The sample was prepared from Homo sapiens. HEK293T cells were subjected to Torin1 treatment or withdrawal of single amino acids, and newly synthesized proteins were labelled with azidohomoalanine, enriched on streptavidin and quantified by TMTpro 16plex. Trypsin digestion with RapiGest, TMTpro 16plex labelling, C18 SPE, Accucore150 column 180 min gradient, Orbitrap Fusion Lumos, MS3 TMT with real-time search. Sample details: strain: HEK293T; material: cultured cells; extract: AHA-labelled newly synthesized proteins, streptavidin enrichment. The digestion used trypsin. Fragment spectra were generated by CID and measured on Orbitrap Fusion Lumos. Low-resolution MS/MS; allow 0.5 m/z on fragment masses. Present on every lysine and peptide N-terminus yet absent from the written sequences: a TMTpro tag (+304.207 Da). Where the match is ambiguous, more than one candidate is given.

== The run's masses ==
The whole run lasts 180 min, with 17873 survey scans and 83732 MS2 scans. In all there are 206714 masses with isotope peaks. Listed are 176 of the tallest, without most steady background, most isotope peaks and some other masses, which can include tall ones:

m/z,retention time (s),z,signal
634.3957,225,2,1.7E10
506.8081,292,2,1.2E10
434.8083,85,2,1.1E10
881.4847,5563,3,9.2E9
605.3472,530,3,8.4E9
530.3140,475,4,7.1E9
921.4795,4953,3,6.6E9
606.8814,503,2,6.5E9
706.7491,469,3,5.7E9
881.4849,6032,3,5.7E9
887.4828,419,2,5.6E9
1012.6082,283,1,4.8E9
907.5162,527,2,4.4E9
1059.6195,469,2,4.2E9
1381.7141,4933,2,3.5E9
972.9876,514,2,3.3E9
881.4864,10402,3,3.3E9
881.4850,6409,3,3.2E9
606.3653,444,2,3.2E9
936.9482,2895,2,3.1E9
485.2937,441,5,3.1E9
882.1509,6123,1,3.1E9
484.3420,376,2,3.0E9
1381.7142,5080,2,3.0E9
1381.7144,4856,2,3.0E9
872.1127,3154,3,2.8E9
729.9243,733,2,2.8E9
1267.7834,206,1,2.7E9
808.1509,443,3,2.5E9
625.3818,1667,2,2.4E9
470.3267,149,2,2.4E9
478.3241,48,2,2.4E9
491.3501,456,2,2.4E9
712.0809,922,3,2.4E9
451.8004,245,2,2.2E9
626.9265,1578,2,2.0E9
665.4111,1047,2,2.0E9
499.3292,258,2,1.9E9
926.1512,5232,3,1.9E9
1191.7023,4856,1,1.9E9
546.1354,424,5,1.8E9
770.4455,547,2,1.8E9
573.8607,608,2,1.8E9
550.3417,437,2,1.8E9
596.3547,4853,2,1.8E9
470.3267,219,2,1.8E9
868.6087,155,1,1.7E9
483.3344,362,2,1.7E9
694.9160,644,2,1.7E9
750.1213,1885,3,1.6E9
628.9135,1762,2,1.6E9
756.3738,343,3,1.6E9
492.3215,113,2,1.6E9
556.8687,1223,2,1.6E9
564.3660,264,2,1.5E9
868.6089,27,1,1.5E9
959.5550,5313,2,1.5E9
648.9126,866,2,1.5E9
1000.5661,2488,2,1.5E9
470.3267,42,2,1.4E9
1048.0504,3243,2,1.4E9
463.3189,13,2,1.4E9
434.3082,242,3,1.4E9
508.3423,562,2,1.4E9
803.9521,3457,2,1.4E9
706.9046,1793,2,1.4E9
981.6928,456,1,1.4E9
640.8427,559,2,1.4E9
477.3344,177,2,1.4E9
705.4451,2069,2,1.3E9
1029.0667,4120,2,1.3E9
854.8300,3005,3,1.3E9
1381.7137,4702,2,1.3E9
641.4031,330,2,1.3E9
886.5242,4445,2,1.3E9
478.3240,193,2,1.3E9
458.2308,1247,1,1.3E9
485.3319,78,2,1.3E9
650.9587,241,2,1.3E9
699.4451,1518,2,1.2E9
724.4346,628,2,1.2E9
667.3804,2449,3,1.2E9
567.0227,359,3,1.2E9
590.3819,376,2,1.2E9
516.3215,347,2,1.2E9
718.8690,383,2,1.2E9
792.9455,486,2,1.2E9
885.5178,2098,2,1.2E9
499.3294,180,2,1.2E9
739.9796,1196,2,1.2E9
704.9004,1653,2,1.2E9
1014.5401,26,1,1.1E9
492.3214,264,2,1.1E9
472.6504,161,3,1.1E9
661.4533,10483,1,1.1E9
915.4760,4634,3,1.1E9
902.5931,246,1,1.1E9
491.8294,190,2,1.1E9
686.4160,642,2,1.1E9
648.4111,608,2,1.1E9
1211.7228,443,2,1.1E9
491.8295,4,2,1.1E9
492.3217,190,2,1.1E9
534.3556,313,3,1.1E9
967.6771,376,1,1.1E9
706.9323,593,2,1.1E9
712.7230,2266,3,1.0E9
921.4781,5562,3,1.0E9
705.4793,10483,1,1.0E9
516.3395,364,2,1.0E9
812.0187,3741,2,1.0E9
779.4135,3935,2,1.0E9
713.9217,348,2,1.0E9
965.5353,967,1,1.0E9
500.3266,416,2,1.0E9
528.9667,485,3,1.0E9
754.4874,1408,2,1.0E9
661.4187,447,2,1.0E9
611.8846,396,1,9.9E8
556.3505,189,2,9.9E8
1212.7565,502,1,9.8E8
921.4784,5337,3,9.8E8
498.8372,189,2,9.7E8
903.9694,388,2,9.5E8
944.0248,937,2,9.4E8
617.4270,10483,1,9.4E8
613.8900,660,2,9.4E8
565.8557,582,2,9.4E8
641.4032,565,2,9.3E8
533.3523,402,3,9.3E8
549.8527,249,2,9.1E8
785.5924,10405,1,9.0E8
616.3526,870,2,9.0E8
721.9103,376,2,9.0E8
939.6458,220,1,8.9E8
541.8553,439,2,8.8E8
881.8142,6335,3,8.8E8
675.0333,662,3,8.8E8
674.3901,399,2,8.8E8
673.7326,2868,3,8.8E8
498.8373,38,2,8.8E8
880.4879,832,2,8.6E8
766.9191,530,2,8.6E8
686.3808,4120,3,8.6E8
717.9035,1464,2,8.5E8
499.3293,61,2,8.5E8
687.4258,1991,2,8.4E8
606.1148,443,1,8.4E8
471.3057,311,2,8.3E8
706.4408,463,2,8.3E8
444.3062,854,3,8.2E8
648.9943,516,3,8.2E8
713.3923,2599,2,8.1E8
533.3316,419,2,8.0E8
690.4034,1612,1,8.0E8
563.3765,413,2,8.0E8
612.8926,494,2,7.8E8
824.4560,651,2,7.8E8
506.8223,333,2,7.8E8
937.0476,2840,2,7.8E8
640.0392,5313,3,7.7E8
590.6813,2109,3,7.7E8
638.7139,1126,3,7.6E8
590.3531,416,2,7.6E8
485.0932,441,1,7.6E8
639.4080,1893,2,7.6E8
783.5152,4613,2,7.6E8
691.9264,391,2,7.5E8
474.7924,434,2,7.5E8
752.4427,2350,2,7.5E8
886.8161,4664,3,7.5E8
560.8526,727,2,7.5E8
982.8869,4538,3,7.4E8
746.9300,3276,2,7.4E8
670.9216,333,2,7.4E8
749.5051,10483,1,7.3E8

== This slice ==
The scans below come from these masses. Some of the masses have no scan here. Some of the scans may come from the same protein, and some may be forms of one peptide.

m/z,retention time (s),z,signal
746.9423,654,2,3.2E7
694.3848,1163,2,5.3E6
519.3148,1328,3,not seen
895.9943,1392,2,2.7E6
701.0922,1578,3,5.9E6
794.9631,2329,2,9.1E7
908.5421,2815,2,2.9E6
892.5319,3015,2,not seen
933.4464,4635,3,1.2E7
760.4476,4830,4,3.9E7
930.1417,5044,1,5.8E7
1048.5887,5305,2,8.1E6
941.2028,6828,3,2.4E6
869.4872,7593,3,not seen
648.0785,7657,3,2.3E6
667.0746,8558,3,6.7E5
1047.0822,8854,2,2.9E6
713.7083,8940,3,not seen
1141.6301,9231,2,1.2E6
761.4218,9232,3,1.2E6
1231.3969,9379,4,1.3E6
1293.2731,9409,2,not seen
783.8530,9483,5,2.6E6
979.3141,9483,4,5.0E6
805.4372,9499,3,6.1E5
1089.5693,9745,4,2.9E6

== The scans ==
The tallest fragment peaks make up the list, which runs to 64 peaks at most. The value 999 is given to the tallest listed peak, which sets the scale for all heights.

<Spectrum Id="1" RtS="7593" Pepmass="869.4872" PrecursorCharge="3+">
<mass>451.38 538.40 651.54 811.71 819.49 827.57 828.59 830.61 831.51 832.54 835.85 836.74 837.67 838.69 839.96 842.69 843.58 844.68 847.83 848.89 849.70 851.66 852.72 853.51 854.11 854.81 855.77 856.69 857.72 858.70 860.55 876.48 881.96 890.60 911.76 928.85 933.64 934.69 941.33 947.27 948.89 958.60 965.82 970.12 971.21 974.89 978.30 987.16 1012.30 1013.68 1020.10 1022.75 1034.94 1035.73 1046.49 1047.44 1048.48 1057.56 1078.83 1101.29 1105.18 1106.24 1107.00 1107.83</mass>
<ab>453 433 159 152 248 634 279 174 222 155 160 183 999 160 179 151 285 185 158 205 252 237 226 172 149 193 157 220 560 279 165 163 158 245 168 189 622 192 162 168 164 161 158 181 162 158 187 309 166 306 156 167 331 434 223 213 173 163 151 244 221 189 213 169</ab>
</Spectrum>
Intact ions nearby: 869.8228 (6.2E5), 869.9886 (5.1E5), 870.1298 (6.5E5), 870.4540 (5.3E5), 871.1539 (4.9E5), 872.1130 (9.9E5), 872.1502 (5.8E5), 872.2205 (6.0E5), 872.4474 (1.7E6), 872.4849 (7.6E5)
Ion assignments: 451.38 -> y1+, 538.40 -> y2+, 651.54 -> y3+, 933.64 -> y6+, 890.60 -> y13++, 827.57 -> b5+, 837.67 -> b12++, 1034.94 -> b16++, 1078.83 -> b17++, 828.59 -> b5+ isotope, 934.69 -> y6+ isotope
Leading candidate: VNLPVPMFEDNLGPQLSK
How sure: probable
Runners-up: none
From: Coiled-coil domain-containing protein 8 (CCDC8, Q9H0W5)

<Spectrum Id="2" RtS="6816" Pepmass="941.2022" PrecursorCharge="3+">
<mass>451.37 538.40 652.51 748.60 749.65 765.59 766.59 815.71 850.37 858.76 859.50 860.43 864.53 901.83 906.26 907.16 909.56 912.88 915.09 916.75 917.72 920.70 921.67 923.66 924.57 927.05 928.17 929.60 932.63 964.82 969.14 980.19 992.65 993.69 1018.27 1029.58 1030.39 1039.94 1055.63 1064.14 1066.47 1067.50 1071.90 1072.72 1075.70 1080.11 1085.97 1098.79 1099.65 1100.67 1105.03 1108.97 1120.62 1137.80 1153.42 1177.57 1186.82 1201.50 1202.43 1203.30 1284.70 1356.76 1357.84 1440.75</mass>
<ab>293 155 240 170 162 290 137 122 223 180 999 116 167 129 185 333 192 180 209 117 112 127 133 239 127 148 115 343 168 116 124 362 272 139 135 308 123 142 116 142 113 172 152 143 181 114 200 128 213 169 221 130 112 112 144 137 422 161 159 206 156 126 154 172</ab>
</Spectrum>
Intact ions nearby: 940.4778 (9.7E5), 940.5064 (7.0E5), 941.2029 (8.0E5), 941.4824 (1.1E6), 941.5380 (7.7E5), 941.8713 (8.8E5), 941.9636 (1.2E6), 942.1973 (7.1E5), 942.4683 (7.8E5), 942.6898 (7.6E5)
Ion assignments: 451.37 -> y1+, 538.40 -> y2+, 652.51 -> y3+, 765.59 -> y4+, 864.53 -> y5+, 992.65 -> y7+, 1099.65 -> b7+, 1356.76 -> b10+, 815.71 -> b13++, 1085.97 -> b19++, 766.59 -> y4+ isotope, 993.69 -> y7+ isotope, 1100.67 -> b7+ isotope
Leading candidate: QLLAQQLGAESADSIGAVLNSK
How sure: probable
Runners-up: none
From: N(6)-adenosine-methyltransferase non-catalytic subunit METTL14 (METTL14, Q9HCE5)

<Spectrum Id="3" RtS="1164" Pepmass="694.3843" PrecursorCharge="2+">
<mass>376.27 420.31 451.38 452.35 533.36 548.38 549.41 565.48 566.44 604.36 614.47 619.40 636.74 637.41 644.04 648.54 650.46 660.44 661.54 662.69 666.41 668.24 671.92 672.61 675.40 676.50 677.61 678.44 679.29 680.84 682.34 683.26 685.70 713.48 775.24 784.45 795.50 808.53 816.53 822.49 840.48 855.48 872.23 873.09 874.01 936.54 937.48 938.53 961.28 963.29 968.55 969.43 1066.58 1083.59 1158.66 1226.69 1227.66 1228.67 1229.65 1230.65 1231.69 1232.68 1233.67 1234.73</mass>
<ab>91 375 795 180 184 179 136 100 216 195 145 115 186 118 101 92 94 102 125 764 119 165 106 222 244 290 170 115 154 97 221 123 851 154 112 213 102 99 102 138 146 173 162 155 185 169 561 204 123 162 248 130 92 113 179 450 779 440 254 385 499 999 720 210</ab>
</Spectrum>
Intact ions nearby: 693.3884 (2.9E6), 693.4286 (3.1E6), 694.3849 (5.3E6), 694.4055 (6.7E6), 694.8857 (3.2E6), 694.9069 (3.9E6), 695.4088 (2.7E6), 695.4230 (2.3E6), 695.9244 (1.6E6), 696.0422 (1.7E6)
Ion assignments: 451.38 -> y1+, 566.44 -> y2+, 713.48 -> y3+, 784.45 -> y4+, 855.48 -> y5+, 968.55 -> y6+, 420.31 -> b1+, 533.36 -> b2+, 604.36 -> b3+, 675.40 -> b4+, 822.49 -> b5+, 937.48 -> b6+, 548.38 -> y2-H2O+, 685.70 -> precursor-H2O++, 452.35 -> y1+ isotope, 938.53 -> b6+ isotope, 969.43 -> y6+ isotope
Leading candidate: DLAAM[Oxidation]DK
How sure: probable
Runners-up: none
From: Dysferlin (DYSF, O75923)

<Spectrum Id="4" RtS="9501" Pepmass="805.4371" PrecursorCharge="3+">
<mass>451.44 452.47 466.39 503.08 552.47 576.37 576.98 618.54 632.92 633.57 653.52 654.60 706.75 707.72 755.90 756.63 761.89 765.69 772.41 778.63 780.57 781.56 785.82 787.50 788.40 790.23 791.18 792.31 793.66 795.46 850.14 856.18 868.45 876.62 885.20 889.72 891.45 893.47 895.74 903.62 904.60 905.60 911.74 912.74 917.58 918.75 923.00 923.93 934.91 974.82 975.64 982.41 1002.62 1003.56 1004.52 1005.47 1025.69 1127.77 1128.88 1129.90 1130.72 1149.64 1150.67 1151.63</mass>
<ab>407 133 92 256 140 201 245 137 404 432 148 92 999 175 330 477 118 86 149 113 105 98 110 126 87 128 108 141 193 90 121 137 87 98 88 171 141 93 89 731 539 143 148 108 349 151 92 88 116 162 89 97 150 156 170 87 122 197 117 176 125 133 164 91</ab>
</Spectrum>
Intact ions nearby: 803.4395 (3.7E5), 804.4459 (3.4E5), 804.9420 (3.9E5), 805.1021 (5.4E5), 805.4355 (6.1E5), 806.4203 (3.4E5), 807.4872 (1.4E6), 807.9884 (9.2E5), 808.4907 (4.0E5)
Ion assignments: 466.39 -> y4+, 903.62 -> y8+, 1002.62 -> y9+, 1149.64 -> y10+, 761.89 -> y13++, 891.45 -> b5+, 1004.52 -> b6+, 632.92 -> b8++, 706.75 -> b9++, 755.90 -> b10++, 974.82 -> b14++, 904.60 -> y8+ isotope, 1005.47 -> b6+ isotope
Leading candidate: MPDENIFLFVPNLIGYAR picked at isotope +1
How sure: probable
Runners-up: none
From: CDP-diacylglycerol--inositol 3-phosphatidyltransferase (CDIPT, O14735)

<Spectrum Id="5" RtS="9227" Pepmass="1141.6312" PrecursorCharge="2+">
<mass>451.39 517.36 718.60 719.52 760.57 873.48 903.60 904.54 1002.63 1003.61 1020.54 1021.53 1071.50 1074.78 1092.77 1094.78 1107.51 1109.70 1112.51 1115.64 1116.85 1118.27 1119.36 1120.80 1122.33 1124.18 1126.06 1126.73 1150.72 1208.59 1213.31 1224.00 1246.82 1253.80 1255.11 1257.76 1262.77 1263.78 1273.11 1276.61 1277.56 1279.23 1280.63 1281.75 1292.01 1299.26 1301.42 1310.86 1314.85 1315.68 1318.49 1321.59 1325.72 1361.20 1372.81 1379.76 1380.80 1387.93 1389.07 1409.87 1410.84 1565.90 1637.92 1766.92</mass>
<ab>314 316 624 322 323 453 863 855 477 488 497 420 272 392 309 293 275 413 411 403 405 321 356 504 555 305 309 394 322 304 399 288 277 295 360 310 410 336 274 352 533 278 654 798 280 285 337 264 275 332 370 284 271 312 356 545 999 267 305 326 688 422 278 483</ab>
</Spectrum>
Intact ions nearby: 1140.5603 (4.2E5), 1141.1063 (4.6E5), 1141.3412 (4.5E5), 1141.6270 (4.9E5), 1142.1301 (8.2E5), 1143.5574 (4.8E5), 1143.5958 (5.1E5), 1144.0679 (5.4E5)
Ion assignments: 903.60 -> y8+, 1002.63 -> y9+, 1262.77 -> y11+, 1409.87 -> y12+, 517.36 -> b2+, 873.48 -> b5+, 1020.54 -> b6+, 1280.63 -> b8+, 1379.76 -> b9+, 1115.64 -> b7-H2O+, 1263.78 -> y11+ isotope
Leading candidate: PDENIFLFVPNLIGYAR
How sure: probable
Runners-up: none
From: CDP-diacylglycerol--inositol 3-phosphatidyltransferase (CDIPT, O14735)

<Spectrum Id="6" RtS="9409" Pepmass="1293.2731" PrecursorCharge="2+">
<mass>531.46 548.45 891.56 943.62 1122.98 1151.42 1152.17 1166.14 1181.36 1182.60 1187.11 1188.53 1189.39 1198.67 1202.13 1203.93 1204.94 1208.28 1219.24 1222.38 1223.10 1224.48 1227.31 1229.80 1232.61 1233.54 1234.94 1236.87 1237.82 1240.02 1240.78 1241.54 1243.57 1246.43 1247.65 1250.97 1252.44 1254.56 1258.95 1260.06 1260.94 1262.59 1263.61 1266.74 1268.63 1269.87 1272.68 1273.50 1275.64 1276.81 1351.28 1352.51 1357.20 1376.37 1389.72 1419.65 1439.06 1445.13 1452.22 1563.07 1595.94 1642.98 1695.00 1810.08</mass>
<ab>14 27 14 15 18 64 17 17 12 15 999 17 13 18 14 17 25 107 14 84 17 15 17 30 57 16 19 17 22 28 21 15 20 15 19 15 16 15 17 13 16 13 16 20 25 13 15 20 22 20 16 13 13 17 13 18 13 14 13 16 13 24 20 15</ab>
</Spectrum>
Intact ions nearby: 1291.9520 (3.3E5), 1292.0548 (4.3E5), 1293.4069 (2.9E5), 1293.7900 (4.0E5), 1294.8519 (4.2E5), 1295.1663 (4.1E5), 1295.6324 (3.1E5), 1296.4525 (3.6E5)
Ion assignments: 548.45 -> y2+, 1642.98 -> y12+, 1268.63 -> b9+
Leading candidate: ILPDSLPLDTLLVDVEPK
How sure: possible
Runners-up: none
From: Small nuclear ribonucleoprotein Sm D1 (SNRPD1, P62314), if the peptide is right

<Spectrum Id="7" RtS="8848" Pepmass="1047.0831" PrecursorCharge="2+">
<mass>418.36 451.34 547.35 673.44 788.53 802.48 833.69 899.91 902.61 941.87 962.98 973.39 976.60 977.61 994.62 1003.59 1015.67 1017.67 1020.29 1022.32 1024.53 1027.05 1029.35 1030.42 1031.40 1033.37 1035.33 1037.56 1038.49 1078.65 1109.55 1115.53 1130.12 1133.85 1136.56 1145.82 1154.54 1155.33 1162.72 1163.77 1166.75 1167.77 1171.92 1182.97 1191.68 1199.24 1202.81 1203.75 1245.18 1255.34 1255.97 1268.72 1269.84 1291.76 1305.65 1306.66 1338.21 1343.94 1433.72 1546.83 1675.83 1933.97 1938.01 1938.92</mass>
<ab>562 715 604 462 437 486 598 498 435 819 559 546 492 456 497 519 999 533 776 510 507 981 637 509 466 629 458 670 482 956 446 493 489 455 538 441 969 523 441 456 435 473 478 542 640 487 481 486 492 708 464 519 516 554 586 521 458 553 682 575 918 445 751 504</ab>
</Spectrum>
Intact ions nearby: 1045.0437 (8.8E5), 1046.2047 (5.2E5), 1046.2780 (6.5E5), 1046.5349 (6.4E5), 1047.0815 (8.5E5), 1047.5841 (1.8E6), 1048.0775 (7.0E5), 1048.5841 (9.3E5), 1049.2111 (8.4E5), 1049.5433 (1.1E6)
Ion assignments: 673.44 -> y6+, 802.48 -> y7+, 1078.65 -> y9+, 1191.68 -> y10+, 1305.65 -> y11+, 1433.72 -> y12+, 1546.83 -> y13+, 1675.83 -> y14+, 418.36 -> b1+, 547.35 -> b2+, 788.53 -> b4+, 902.61 -> b5+, 1015.67 -> b6+, 1162.72 -> b7+, 1291.76 -> b8+, 1306.66 -> y11+ isotope
Leading candidate: IEIQNIFEEAQSLVR
How sure: confident
Runners-up: none
From: BAG family molecular chaperone regulator 5 (BAG5, Q9UL15)

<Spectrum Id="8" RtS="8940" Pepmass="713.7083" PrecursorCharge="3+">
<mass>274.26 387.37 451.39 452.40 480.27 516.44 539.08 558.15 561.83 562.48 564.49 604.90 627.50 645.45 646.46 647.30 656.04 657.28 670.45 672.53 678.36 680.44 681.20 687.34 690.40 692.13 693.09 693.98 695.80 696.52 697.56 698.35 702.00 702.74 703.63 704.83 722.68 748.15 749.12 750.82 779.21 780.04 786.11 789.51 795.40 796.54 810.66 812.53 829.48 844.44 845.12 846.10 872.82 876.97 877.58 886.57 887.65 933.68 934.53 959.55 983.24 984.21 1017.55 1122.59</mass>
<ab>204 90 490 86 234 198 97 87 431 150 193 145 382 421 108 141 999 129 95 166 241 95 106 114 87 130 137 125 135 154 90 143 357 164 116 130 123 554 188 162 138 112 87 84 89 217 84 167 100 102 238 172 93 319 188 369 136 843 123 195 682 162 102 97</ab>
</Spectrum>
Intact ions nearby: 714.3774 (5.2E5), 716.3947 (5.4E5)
Ion assignments: 274.26 -> y2+, 387.37 -> y3+, 516.44 -> y4+, 645.45 -> y5+, 829.48 -> y7+, 886.57 -> y8+, 1017.55 -> y9+, 672.53 -> y11++, 796.54 -> b4+, 959.55 -> b5+, 1122.59 -> b6+, 561.83 -> b6++, 627.50 -> b7++, 656.04 -> b8++, 748.15 -> b10++, 876.97 -> b12++, 933.68 -> b13++, 983.24 -> b14++, 812.53 -> b11++ or y7-NH3+, 646.46 -> y5+ isotope, 887.65 -> y8+ isotope
Leading candidate: YSLQYYMGLAEELVR
How sure: confident
Runners-up: none
From: Pyruvate carboxylase, mitochondrial (PC, P11498)

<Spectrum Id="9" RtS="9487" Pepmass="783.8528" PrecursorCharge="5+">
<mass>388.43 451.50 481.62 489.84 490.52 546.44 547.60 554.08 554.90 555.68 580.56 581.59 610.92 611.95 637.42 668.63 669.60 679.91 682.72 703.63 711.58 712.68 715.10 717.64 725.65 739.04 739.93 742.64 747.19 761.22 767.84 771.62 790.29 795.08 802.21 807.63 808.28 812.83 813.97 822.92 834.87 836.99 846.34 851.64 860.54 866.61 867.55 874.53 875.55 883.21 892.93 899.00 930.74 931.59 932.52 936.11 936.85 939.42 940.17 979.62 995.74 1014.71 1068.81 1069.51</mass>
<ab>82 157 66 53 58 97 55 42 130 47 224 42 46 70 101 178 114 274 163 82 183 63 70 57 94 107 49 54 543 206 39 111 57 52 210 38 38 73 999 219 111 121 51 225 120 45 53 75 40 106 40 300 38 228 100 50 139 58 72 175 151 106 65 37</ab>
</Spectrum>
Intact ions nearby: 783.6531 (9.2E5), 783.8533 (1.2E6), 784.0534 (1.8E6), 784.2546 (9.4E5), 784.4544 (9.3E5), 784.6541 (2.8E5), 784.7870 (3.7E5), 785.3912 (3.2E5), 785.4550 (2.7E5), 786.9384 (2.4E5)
Ion assignments: 451.50 -> y1+, 580.56 -> y2+, 711.58 -> y3+, 874.53 -> y4+, 931.59 -> y5+, 682.72 -> y6++, 822.92 -> y13+++, 860.54 -> y14+++, 899.00 -> y15+++, 668.63 -> b3+, 866.61 -> b5+, 790.29 -> b11++, 883.21 -> b13++, 1014.71 -> b19+++, 979.62 -> b6+ or y17+++, 581.59 -> y2+ isotope, 712.68 -> y3+ isotope, 875.55 -> y4+ isotope, 932.52 -> y5+ isotope
Leading candidate: SIYPTLEIDIEGELQKLKGYMEK picked at isotope +1
How sure: confident
Runners-up: none
From: Adenylosuccinate synthetase isozyme 2 (ADSS2, P30520)

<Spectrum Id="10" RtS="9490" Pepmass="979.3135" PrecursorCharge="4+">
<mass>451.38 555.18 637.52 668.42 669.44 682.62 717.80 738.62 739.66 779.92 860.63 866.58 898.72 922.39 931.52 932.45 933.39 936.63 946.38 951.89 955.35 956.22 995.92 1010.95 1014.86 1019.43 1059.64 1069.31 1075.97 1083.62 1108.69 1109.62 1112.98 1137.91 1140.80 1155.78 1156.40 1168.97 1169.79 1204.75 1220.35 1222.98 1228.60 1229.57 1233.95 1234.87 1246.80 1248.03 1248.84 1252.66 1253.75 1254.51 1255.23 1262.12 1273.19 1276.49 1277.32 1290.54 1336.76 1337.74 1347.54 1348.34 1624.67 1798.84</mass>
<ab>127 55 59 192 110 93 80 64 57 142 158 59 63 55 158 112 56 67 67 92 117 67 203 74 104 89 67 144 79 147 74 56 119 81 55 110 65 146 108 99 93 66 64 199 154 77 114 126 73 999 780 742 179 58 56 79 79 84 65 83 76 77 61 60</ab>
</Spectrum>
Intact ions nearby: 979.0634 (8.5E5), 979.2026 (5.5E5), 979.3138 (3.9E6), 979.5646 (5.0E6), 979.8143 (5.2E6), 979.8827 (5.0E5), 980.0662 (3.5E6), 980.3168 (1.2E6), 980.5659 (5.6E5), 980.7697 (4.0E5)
Ion assignments: 451.38 -> y1+, 931.52 -> y5+, 682.62 -> y6++, 955.35 -> y8++, 1019.43 -> y9++, 1075.97 -> y10++, 1168.97 -> y12++, 779.92 -> y12+++, 860.63 -> y14+++, 1347.54 -> y15++, 898.72 -> y15+++, 668.42 -> b3+, 866.58 -> b5+, 1108.69 -> b7+, 1336.76 -> b9+, 1276.49 -> b17++, 1155.78 -> b22+++, 669.44 -> b3+ isotope, 932.45 -> y5+ isotope, 1109.62 -> b7+ isotope
Leading candidate: SIYPTLEIDIEGELQKLKGYMEK
How sure: confident
Runners-up: none
From: Adenylosuccinate synthetase isozyme 2 (ADSS2, P30520)

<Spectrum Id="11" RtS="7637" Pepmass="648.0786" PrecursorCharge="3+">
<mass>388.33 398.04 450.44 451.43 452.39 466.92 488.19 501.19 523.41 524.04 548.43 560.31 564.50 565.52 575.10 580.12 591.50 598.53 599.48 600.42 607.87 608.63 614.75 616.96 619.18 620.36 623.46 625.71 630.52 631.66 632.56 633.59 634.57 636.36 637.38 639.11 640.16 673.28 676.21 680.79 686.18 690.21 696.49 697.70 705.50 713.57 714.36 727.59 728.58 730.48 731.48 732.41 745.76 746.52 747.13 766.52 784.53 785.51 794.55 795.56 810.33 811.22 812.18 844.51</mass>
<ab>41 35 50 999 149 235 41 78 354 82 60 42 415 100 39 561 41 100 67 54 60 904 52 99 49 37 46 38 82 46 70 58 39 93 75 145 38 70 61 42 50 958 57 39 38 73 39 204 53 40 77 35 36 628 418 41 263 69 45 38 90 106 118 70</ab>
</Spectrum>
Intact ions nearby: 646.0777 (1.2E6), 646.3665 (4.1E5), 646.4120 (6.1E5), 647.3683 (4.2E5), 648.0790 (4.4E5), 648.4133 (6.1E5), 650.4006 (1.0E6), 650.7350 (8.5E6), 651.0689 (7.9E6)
Ion assignments: 451.43 -> y1+, 564.50 -> y2+, 727.59 -> y3+, 784.53 -> y4+, 466.92 -> b6++, 523.41 -> b7++, 580.12 -> b8++, 608.63 -> b9++, 690.21 -> b10++, 746.52 -> b11++, 630.52 -> b3-NH3+, 452.39 -> y1+ isotope, 565.52 -> y2+ isotope, 728.58 -> y3+ isotope, 785.51 -> y4+ isotope
Leading candidate: TLQTIALLGYLK
How sure: probable
Runners-up: none
From: SWI/SNF-related matrix-associated actin-dependent regulator of chromatin subfamily A member 1 (SMARCA1, P28370)

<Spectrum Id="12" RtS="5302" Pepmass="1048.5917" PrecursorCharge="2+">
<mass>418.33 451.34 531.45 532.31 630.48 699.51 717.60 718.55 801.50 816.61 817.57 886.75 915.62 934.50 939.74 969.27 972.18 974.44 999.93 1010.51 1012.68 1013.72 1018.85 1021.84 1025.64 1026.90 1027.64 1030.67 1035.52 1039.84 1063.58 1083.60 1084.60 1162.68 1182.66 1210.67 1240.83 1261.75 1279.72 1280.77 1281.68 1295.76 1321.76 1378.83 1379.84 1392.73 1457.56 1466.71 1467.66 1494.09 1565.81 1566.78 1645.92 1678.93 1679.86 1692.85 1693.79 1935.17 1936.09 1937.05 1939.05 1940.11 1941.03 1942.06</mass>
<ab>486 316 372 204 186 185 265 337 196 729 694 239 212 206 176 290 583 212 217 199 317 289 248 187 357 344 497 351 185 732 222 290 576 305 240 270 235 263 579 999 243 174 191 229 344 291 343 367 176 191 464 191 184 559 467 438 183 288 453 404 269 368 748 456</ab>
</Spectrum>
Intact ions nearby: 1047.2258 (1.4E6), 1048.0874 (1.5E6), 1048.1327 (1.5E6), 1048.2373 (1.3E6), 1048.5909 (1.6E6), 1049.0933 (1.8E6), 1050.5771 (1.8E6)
Ion assignments: 934.50 -> y7+, 1063.58 -> y8+, 1210.67 -> y9+, 1466.71 -> y11+, 1565.81 -> y12+, 1678.93 -> y13+, 418.33 -> b1+, 531.45 -> b2+, 630.48 -> b3+, 886.75 -> b5+, 1162.68 -> b7+, 1261.75 -> b8+, 1321.76 -> y10-NH3+, 1039.84 -> precursor-H2O++, 1467.66 -> y11+ isotope, 1566.78 -> y12+ isotope, 1679.86 -> y13+ isotope
Leading candidate: ILVQQFEVQLQQYR
How sure: confident
Runners-up: none
From: Nucleoporin p58/p45 (NUP58, Q9BVL2)

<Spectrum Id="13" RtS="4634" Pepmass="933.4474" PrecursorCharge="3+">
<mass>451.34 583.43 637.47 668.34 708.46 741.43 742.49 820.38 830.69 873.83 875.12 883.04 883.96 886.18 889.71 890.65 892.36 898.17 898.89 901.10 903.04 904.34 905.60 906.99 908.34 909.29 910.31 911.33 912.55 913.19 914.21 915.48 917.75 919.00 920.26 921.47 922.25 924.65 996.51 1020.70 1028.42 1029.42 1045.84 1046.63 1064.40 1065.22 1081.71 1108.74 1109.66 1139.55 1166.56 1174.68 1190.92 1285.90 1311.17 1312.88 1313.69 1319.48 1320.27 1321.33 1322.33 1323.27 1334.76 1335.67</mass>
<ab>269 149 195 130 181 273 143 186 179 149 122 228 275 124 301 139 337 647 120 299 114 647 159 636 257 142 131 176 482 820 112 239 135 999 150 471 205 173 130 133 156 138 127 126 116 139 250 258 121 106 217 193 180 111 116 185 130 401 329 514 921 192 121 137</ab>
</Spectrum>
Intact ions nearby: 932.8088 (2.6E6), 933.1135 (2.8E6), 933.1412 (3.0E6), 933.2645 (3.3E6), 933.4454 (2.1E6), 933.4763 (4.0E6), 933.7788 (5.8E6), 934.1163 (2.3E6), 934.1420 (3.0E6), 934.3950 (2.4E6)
Ion assignments: none
Leading candidate: not identified

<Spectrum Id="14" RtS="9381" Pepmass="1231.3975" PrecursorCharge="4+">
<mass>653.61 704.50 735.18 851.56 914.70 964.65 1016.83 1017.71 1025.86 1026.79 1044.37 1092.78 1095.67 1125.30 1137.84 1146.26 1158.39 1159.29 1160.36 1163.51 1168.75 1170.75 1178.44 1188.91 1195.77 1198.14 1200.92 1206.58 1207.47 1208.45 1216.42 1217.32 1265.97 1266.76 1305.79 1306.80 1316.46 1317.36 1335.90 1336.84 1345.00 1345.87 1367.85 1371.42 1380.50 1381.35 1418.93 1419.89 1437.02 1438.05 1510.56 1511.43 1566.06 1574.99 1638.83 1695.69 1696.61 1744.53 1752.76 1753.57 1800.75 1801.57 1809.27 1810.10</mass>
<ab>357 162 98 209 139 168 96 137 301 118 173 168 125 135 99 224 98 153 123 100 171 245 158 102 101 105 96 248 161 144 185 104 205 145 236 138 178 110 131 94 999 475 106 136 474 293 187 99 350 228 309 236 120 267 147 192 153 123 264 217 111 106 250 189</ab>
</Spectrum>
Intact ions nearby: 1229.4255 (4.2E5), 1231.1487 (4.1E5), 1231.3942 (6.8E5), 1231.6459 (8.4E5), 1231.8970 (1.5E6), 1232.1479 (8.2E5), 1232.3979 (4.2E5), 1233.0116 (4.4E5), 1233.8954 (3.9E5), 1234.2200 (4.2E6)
Ion assignments: 914.70 -> y15++, 1159.29 -> y19++, 1345.00 -> y23++, 1380.50 -> y24++, 1437.02 -> y25++, 1510.56 -> y26++, 1574.99 -> y27++, 1638.83 -> y28++, 1752.76 -> y30++, 704.50 -> b4+, 851.56 -> b5+, 964.65 -> b6+, 1092.78 -> b7+, 1206.58 -> b8+, 1305.79 -> b9+, 653.61 -> b9++, 1418.93 -> b10+, 1025.86 -> b15++, 1207.47 -> b8+ isotope, 1306.80 -> b9+ isotope, 1419.89 -> b10+ isotope
Leading candidate: TNIAFLQNVLNNQQFLAGTVDTQFIDENPELFQLRPAQN[Deamidated]R
How sure: unlikely
Runners-up: TNIAFLQNVLNNQQFLAGTVDTQFIDENPELFQ[Deamidated]LRPAQNR - unlikely; TNIAFLQNVLNNQQFLAGTVDTQFIDENPELFQLRPAQ[Deamidated]NR - unlikely; TNIAFLQNVLNNQQFLAGTVDTQFIDEN[Deamidated]PELFQLRPAQNR - unlikely
The doubt is over which residue is modified.
From: Pyruvate carboxylase, mitochondrial (PC, P11498), if the peptide is right

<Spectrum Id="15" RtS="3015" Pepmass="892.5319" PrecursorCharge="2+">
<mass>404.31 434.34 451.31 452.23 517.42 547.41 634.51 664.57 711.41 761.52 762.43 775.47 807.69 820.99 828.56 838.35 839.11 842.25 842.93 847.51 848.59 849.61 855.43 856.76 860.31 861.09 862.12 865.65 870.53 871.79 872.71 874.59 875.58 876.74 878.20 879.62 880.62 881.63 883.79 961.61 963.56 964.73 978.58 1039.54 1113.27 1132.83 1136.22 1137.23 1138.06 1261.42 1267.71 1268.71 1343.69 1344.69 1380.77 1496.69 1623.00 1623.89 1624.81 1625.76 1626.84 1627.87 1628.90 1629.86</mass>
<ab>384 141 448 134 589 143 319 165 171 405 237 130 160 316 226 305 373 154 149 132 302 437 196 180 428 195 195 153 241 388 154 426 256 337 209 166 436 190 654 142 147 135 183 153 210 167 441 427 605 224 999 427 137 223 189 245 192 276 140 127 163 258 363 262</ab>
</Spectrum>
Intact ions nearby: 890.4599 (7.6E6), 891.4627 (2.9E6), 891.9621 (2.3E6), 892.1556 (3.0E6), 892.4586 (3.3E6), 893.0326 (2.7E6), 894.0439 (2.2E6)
Ion assignments: 451.31 -> y1+, 1267.71 -> y9+, 634.51 -> y9++, 1380.77 -> y10+, 404.31 -> b1+, 517.42 -> b2+, 434.34 -> y1-NH3+, 711.41 -> y3+ or b4+, 883.79 -> precursor-H2O++, 452.23 -> y1+ isotope, 1268.71 -> y9+ isotope
Leading candidate: VIPPGAFSPYK
How sure: probable
Runners-up: none
From: Slit homolog 2 protein (SLIT2, O94813)

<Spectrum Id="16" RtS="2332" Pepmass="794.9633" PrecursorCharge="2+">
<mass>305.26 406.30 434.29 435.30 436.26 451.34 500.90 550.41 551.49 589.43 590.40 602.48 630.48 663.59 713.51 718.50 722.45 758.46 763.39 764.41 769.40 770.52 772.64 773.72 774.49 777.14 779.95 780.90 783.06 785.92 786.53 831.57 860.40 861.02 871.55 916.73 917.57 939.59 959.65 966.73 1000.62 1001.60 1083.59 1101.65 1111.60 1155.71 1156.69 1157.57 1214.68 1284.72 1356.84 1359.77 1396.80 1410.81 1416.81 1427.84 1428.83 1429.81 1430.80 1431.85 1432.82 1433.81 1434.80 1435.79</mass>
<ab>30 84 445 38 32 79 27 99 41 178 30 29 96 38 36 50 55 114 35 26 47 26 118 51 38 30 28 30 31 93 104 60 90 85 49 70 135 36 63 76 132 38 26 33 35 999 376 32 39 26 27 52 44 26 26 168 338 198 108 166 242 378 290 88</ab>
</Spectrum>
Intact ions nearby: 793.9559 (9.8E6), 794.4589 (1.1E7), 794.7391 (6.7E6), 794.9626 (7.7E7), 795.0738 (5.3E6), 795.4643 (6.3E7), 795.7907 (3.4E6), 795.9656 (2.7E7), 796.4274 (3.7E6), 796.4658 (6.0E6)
Ion assignments: 589.43 -> y5+, 718.50 -> y6+, 831.57 -> y7+, 959.65 -> y8+, 1155.71 -> y10+, 434.29 -> b1+, 630.48 -> b3+, 758.46 -> b4+, 871.55 -> b5+, 1000.62 -> b6+, 1101.65 -> b7+, 1214.68 -> b8+, 1083.59 -> b7-H2O+, 1284.72 -> b9-NH3+, 1396.80 -> b10-H2O+, 406.30 -> a1+, 602.48 -> a3+, 785.92 -> precursor-H2O++, 435.30 -> b1+ isotope, 590.40 -> y5+ isotope, 1001.60 -> b6+ isotope, 1156.69 -> y10+ isotope
Leading candidate: EPVQLETLSIR
How sure: confident
Runners-up: none
From: Small nuclear ribonucleoprotein Sm D1 (SNRPD1, P62314)

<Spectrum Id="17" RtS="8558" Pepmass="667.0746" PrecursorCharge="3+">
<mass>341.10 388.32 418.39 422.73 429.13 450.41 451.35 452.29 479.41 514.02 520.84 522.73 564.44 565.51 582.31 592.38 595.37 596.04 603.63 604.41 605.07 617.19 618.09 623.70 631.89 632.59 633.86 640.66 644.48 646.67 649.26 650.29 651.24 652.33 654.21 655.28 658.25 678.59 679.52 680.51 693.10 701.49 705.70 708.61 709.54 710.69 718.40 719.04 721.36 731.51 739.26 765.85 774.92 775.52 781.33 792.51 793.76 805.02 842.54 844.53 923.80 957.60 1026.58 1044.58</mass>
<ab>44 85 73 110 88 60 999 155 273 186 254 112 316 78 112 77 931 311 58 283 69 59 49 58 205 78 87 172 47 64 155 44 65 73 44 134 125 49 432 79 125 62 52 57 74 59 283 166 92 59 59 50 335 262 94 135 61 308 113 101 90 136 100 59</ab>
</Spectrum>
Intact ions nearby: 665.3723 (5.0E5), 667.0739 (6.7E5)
Ion assignments: 451.35 -> y1+, 564.44 -> y2+, 679.52 -> y3+, 792.51 -> y4+, 418.39 -> b1+, 731.51 -> b4+, 844.53 -> b5+, 957.60 -> b6+, 479.41 -> b6++, 1044.58 -> b7+, 522.73 -> b7++, 604.41 -> b8++, 718.40 -> b10++, 774.92 -> b11++, 514.02 -> b7-H2O++, 595.37 -> b8-H2O++, 709.54 -> b10-H2O++, 452.29 -> y1+ isotope, 565.51 -> y2+ isotope, 680.51 -> y3+ isotope
Leading candidate: LAQNILSYLDLK
How sure: confident
Runners-up: none
From: BAG family molecular chaperone regulator 5 (BAG5, Q9UL15)

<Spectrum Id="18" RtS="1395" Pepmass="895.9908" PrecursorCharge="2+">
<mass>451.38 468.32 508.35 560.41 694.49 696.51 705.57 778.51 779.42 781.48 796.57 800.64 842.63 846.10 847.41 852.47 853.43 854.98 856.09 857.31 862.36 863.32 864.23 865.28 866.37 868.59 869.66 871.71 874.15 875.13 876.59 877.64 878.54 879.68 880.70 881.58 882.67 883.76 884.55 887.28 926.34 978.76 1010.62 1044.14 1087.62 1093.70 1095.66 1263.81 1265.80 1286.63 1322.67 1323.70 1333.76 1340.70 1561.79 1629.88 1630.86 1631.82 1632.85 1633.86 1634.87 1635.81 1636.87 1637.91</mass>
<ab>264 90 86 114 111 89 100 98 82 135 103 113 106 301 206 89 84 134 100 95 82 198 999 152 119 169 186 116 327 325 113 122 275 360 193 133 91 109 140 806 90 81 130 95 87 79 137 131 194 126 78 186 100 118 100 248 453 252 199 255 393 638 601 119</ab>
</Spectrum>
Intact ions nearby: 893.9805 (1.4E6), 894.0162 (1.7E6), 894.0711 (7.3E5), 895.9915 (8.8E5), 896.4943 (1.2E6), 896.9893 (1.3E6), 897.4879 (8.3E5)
Ion assignments: 451.38 -> y1+, 508.35 -> y2+, 694.49 -> y3+, 781.48 -> y4+, 1095.66 -> y7+, 696.51 -> b3+, 1010.62 -> b6+, 1340.70 -> b9+, 1265.80 -> b8-H2O+, 1322.67 -> b9-H2O+, 1323.70 -> b9-NH3+, 887.28 -> precursor-H2O++
Leading candidate: EYVSQVSWGK
How sure: probable
Runners-up: none
From: Coiled-coil domain-containing protein 8 (CCDC8, Q9H0W5)

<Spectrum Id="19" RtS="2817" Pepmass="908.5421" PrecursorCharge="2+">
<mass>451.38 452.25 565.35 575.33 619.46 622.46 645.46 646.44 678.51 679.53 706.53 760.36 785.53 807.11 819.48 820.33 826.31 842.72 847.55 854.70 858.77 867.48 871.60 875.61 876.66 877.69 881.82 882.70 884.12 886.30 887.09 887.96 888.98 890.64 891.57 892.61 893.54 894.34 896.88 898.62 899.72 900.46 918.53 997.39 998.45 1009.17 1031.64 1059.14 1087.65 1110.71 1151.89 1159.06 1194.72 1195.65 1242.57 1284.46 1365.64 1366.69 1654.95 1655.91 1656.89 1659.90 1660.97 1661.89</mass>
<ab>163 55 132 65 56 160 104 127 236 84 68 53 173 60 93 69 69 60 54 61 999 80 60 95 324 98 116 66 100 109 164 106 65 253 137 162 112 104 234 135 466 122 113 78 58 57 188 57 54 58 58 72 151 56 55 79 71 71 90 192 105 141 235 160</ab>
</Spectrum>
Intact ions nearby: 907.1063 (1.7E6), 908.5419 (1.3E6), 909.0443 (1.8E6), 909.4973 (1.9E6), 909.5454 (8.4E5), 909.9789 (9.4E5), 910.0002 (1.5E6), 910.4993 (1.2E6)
Ion assignments: 451.38 -> y1+, 565.35 -> y2+, 622.46 -> y3+, 785.53 -> y4+, 898.62 -> y5+, 1110.71 -> y7+, 619.46 -> b3+, 706.53 -> b4+, 819.48 -> b5+, 918.53 -> b6+, 1031.64 -> b7+, 1194.72 -> b8+, 678.51 -> a4+, 890.64 -> a6+, 899.72 -> precursor-H2O++, 452.25 -> y1+ isotope, 1195.65 -> b8+ isotope
Leading candidate: SLNSLVLYGNK
How sure: confident
Runners-up: none
From: Slit homolog 2 protein (SLIT2, O94813) (or a close relative)

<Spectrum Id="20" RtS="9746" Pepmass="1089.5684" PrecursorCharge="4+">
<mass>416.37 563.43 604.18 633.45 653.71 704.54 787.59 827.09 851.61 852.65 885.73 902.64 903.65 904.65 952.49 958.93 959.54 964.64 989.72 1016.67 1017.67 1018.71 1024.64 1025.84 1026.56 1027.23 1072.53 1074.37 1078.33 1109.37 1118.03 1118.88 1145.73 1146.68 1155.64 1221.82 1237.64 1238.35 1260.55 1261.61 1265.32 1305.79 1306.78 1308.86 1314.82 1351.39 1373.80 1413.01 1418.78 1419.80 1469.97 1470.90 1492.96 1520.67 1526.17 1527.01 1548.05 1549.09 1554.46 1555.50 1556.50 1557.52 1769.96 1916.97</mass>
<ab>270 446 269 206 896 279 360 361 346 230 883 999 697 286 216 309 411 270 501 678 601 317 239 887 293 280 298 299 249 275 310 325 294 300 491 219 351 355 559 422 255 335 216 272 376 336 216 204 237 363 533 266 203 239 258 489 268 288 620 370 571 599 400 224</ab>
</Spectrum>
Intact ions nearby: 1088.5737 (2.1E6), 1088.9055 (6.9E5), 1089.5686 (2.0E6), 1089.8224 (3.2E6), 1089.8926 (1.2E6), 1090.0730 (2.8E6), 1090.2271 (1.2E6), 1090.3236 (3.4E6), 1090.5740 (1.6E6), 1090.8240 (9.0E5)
Ion assignments: 416.37 -> y3+, 563.43 -> y4+, 902.64 -> y7+, 1016.67 -> y8+, 1145.73 -> y9+, 1260.55 -> y10+, 1373.80 -> y11+, 1520.67 -> y12+, 1526.17 -> y26++, 633.45 -> b3+, 704.54 -> b4+, 851.61 -> b5+, 964.64 -> b6+, 604.18 -> b8++, 1305.79 -> b9+, 1118.03 -> b17++, 852.65 -> b5+ isotope, 903.65 -> y7+ isotope, 1261.61 -> y10+ isotope, 1306.78 -> b9+ isotope
Leading candidate: TNIAFLQNVLNNQQFLAGTVDTQFIDENPELFQLR
How sure: probable
Runners-up: none
From: Pyruvate carboxylase, mitochondrial (PC, P11498)

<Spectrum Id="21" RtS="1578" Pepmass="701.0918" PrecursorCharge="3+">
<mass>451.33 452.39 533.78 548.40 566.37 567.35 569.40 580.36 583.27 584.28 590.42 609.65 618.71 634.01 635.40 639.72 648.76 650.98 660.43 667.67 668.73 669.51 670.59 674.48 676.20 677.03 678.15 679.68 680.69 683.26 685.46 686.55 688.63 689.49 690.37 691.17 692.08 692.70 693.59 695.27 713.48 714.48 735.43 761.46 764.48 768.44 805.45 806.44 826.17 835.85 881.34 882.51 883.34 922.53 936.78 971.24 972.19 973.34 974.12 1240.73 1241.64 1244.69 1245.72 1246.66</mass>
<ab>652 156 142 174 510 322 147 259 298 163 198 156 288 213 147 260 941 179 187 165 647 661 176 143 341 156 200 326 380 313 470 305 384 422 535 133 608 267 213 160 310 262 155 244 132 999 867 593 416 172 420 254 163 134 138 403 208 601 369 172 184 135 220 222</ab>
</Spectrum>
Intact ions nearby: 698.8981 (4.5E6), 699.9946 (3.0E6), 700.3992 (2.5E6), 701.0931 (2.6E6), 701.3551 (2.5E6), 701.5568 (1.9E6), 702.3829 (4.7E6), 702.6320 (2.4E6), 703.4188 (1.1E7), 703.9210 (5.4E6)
Ion assignments: 451.33 -> y1+, 580.36 -> y2+, 764.48 -> y4+, 922.53 -> y6+, 583.27 -> y8++, 533.78 -> b4++, 590.42 -> b5++, 634.01 -> b6++, 669.51 -> b7++, 761.46 -> b9++, 826.17 -> b10++, 660.43 -> b7-H2O++, 695.27 -> precursor-H2O+++, 452.39 -> y1+ isotope
Leading candidate: AKEELSAALEK
How sure: confident
Runners-up: none
From: TATA element modulatory factor (TMF1, P82094)

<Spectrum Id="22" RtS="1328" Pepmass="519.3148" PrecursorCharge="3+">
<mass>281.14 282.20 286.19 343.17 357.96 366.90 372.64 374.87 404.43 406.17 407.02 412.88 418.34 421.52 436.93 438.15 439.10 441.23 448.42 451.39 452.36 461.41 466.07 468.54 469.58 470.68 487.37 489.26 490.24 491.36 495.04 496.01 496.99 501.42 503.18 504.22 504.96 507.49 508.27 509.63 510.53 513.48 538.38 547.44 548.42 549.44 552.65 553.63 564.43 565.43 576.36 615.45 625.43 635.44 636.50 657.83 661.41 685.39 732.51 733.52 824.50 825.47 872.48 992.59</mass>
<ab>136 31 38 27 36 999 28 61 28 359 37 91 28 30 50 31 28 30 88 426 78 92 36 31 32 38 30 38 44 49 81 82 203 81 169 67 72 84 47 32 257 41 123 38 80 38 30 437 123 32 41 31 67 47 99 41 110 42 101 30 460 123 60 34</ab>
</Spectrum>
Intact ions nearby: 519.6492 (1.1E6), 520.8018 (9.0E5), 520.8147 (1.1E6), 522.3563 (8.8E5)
Ion assignments: 451.39 -> y1+, 564.43 -> y2+, 635.44 -> y3+, 732.51 -> y4+, 366.90 -> y4++, 448.42 -> y5++, 504.96 -> y6++, 548.42 -> b2+, 661.41 -> b3+, 824.50 -> b4+, 412.88 -> b4++, 461.41 -> b5++, 992.59 -> b6+, 496.99 -> b6++, 553.63 -> b7++, 547.44 -> y2-NH3+, 549.44 -> b2+ isotope, 565.43 -> y2+ isotope, 733.52 -> y4+ isotope, 825.47 -> b4+ isotope
Leading candidate: QDLYPALK
How sure: confident
Runners-up: none
From: Sterol-4-alpha-carboxylate 3-dehydrogenase, decarboxylating (NSDHL, Q15738)

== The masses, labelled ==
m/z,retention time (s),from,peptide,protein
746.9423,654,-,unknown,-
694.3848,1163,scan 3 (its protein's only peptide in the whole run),DLAAM[Oxidation]DK,DYSF (rests on one peptide)
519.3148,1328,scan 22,QDLYPALK,NSDHL
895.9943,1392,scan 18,EYVSQVSWGK,CCDC8
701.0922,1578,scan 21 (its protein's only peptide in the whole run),AKEELSAALEK,TMF1 (rests on one peptide)
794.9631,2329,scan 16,EPVQLETLSIR,SNRPD1
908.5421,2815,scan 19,SLNSLVLYGNK,SLIT2 (or a close relative)
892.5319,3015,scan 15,VIPPGAFSPYK,SLIT2
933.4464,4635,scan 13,unknown,-
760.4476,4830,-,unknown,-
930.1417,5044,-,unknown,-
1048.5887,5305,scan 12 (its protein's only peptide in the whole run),ILVQQFEVQLQQYR,NUP58 (rests on one peptide)
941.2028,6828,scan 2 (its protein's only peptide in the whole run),QLLAQQLGAESADSIGAVLNSK,METTL14 (rests on one peptide)
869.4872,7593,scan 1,VNLPVPMFEDNLGPQLSK,CCDC8
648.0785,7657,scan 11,TLQTIALLGYLK,SMARCA1
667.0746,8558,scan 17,LAQNILSYLDLK,BAG5
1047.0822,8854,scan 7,IEIQNIFEEAQSLVR,BAG5
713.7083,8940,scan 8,YSLQYYMGLAEELVR,PC
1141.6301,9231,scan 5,PDENIFLFVPNLIGYAR,CDIPT
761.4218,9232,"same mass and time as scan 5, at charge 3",PDENIFLFVPNLIGYAR,CDIPT
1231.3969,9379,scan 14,TNIAFLQNVLNNQQFLAGTVDTQFIDENPELFQLRPAQN[Deamidated]R (only a guess),"PC, if the peptide is right"
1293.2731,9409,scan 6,ILPDSLPLDTLLVDVEPK (uncertain),"SNRPD1, if the peptide is right"
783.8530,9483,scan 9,SIYPTLEIDIEGELQKLKGYMEK picked at isotope +1,ADSS2
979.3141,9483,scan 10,SIYPTLEIDIEGELQKLKGYMEK,ADSS2
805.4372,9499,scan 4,MPDENIFLFVPNLIGYAR picked at isotope +1,CDIPT
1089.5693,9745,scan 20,TNIAFLQNVLNNQQFLAGTVDTQFIDENPELFQLR,PC

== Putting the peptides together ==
- Scans 1 and 18: 2 peptides of Coiled-coil domain-containing protein 8 (CCDC8, Q9H0W5). These scans cover residues 173-190 and 196-205 of its 538 residues.
- Scans 4 and 5: 2 peptides of CDP-diacylglycerol--inositol 3-phosphatidyltransferase (CDIPT, O14735). These scans cover residues 1-18 of its 213 residues.
- Scans 7 and 17: 2 peptides of BAG family molecular chaperone regulator 5 (BAG5, Q9UL15). These scans cover residues 92-106 and 430-441 of its 447 residues.
- Scans 8 and 20: 2 peptides of Pyruvate carboxylase, mitochondrial (PC, P11498). These scans cover residues 457-491 and 718-732 of its 1178 residues. Scan 14 may belong here too.
- Scans 15 and 19: 2 peptides of Slit homolog 2 protein (SLIT2, O94813). These scans cover residues 314-324 and 349-359 of its 1529 residues. 1 of the peptides could also come from a close relative.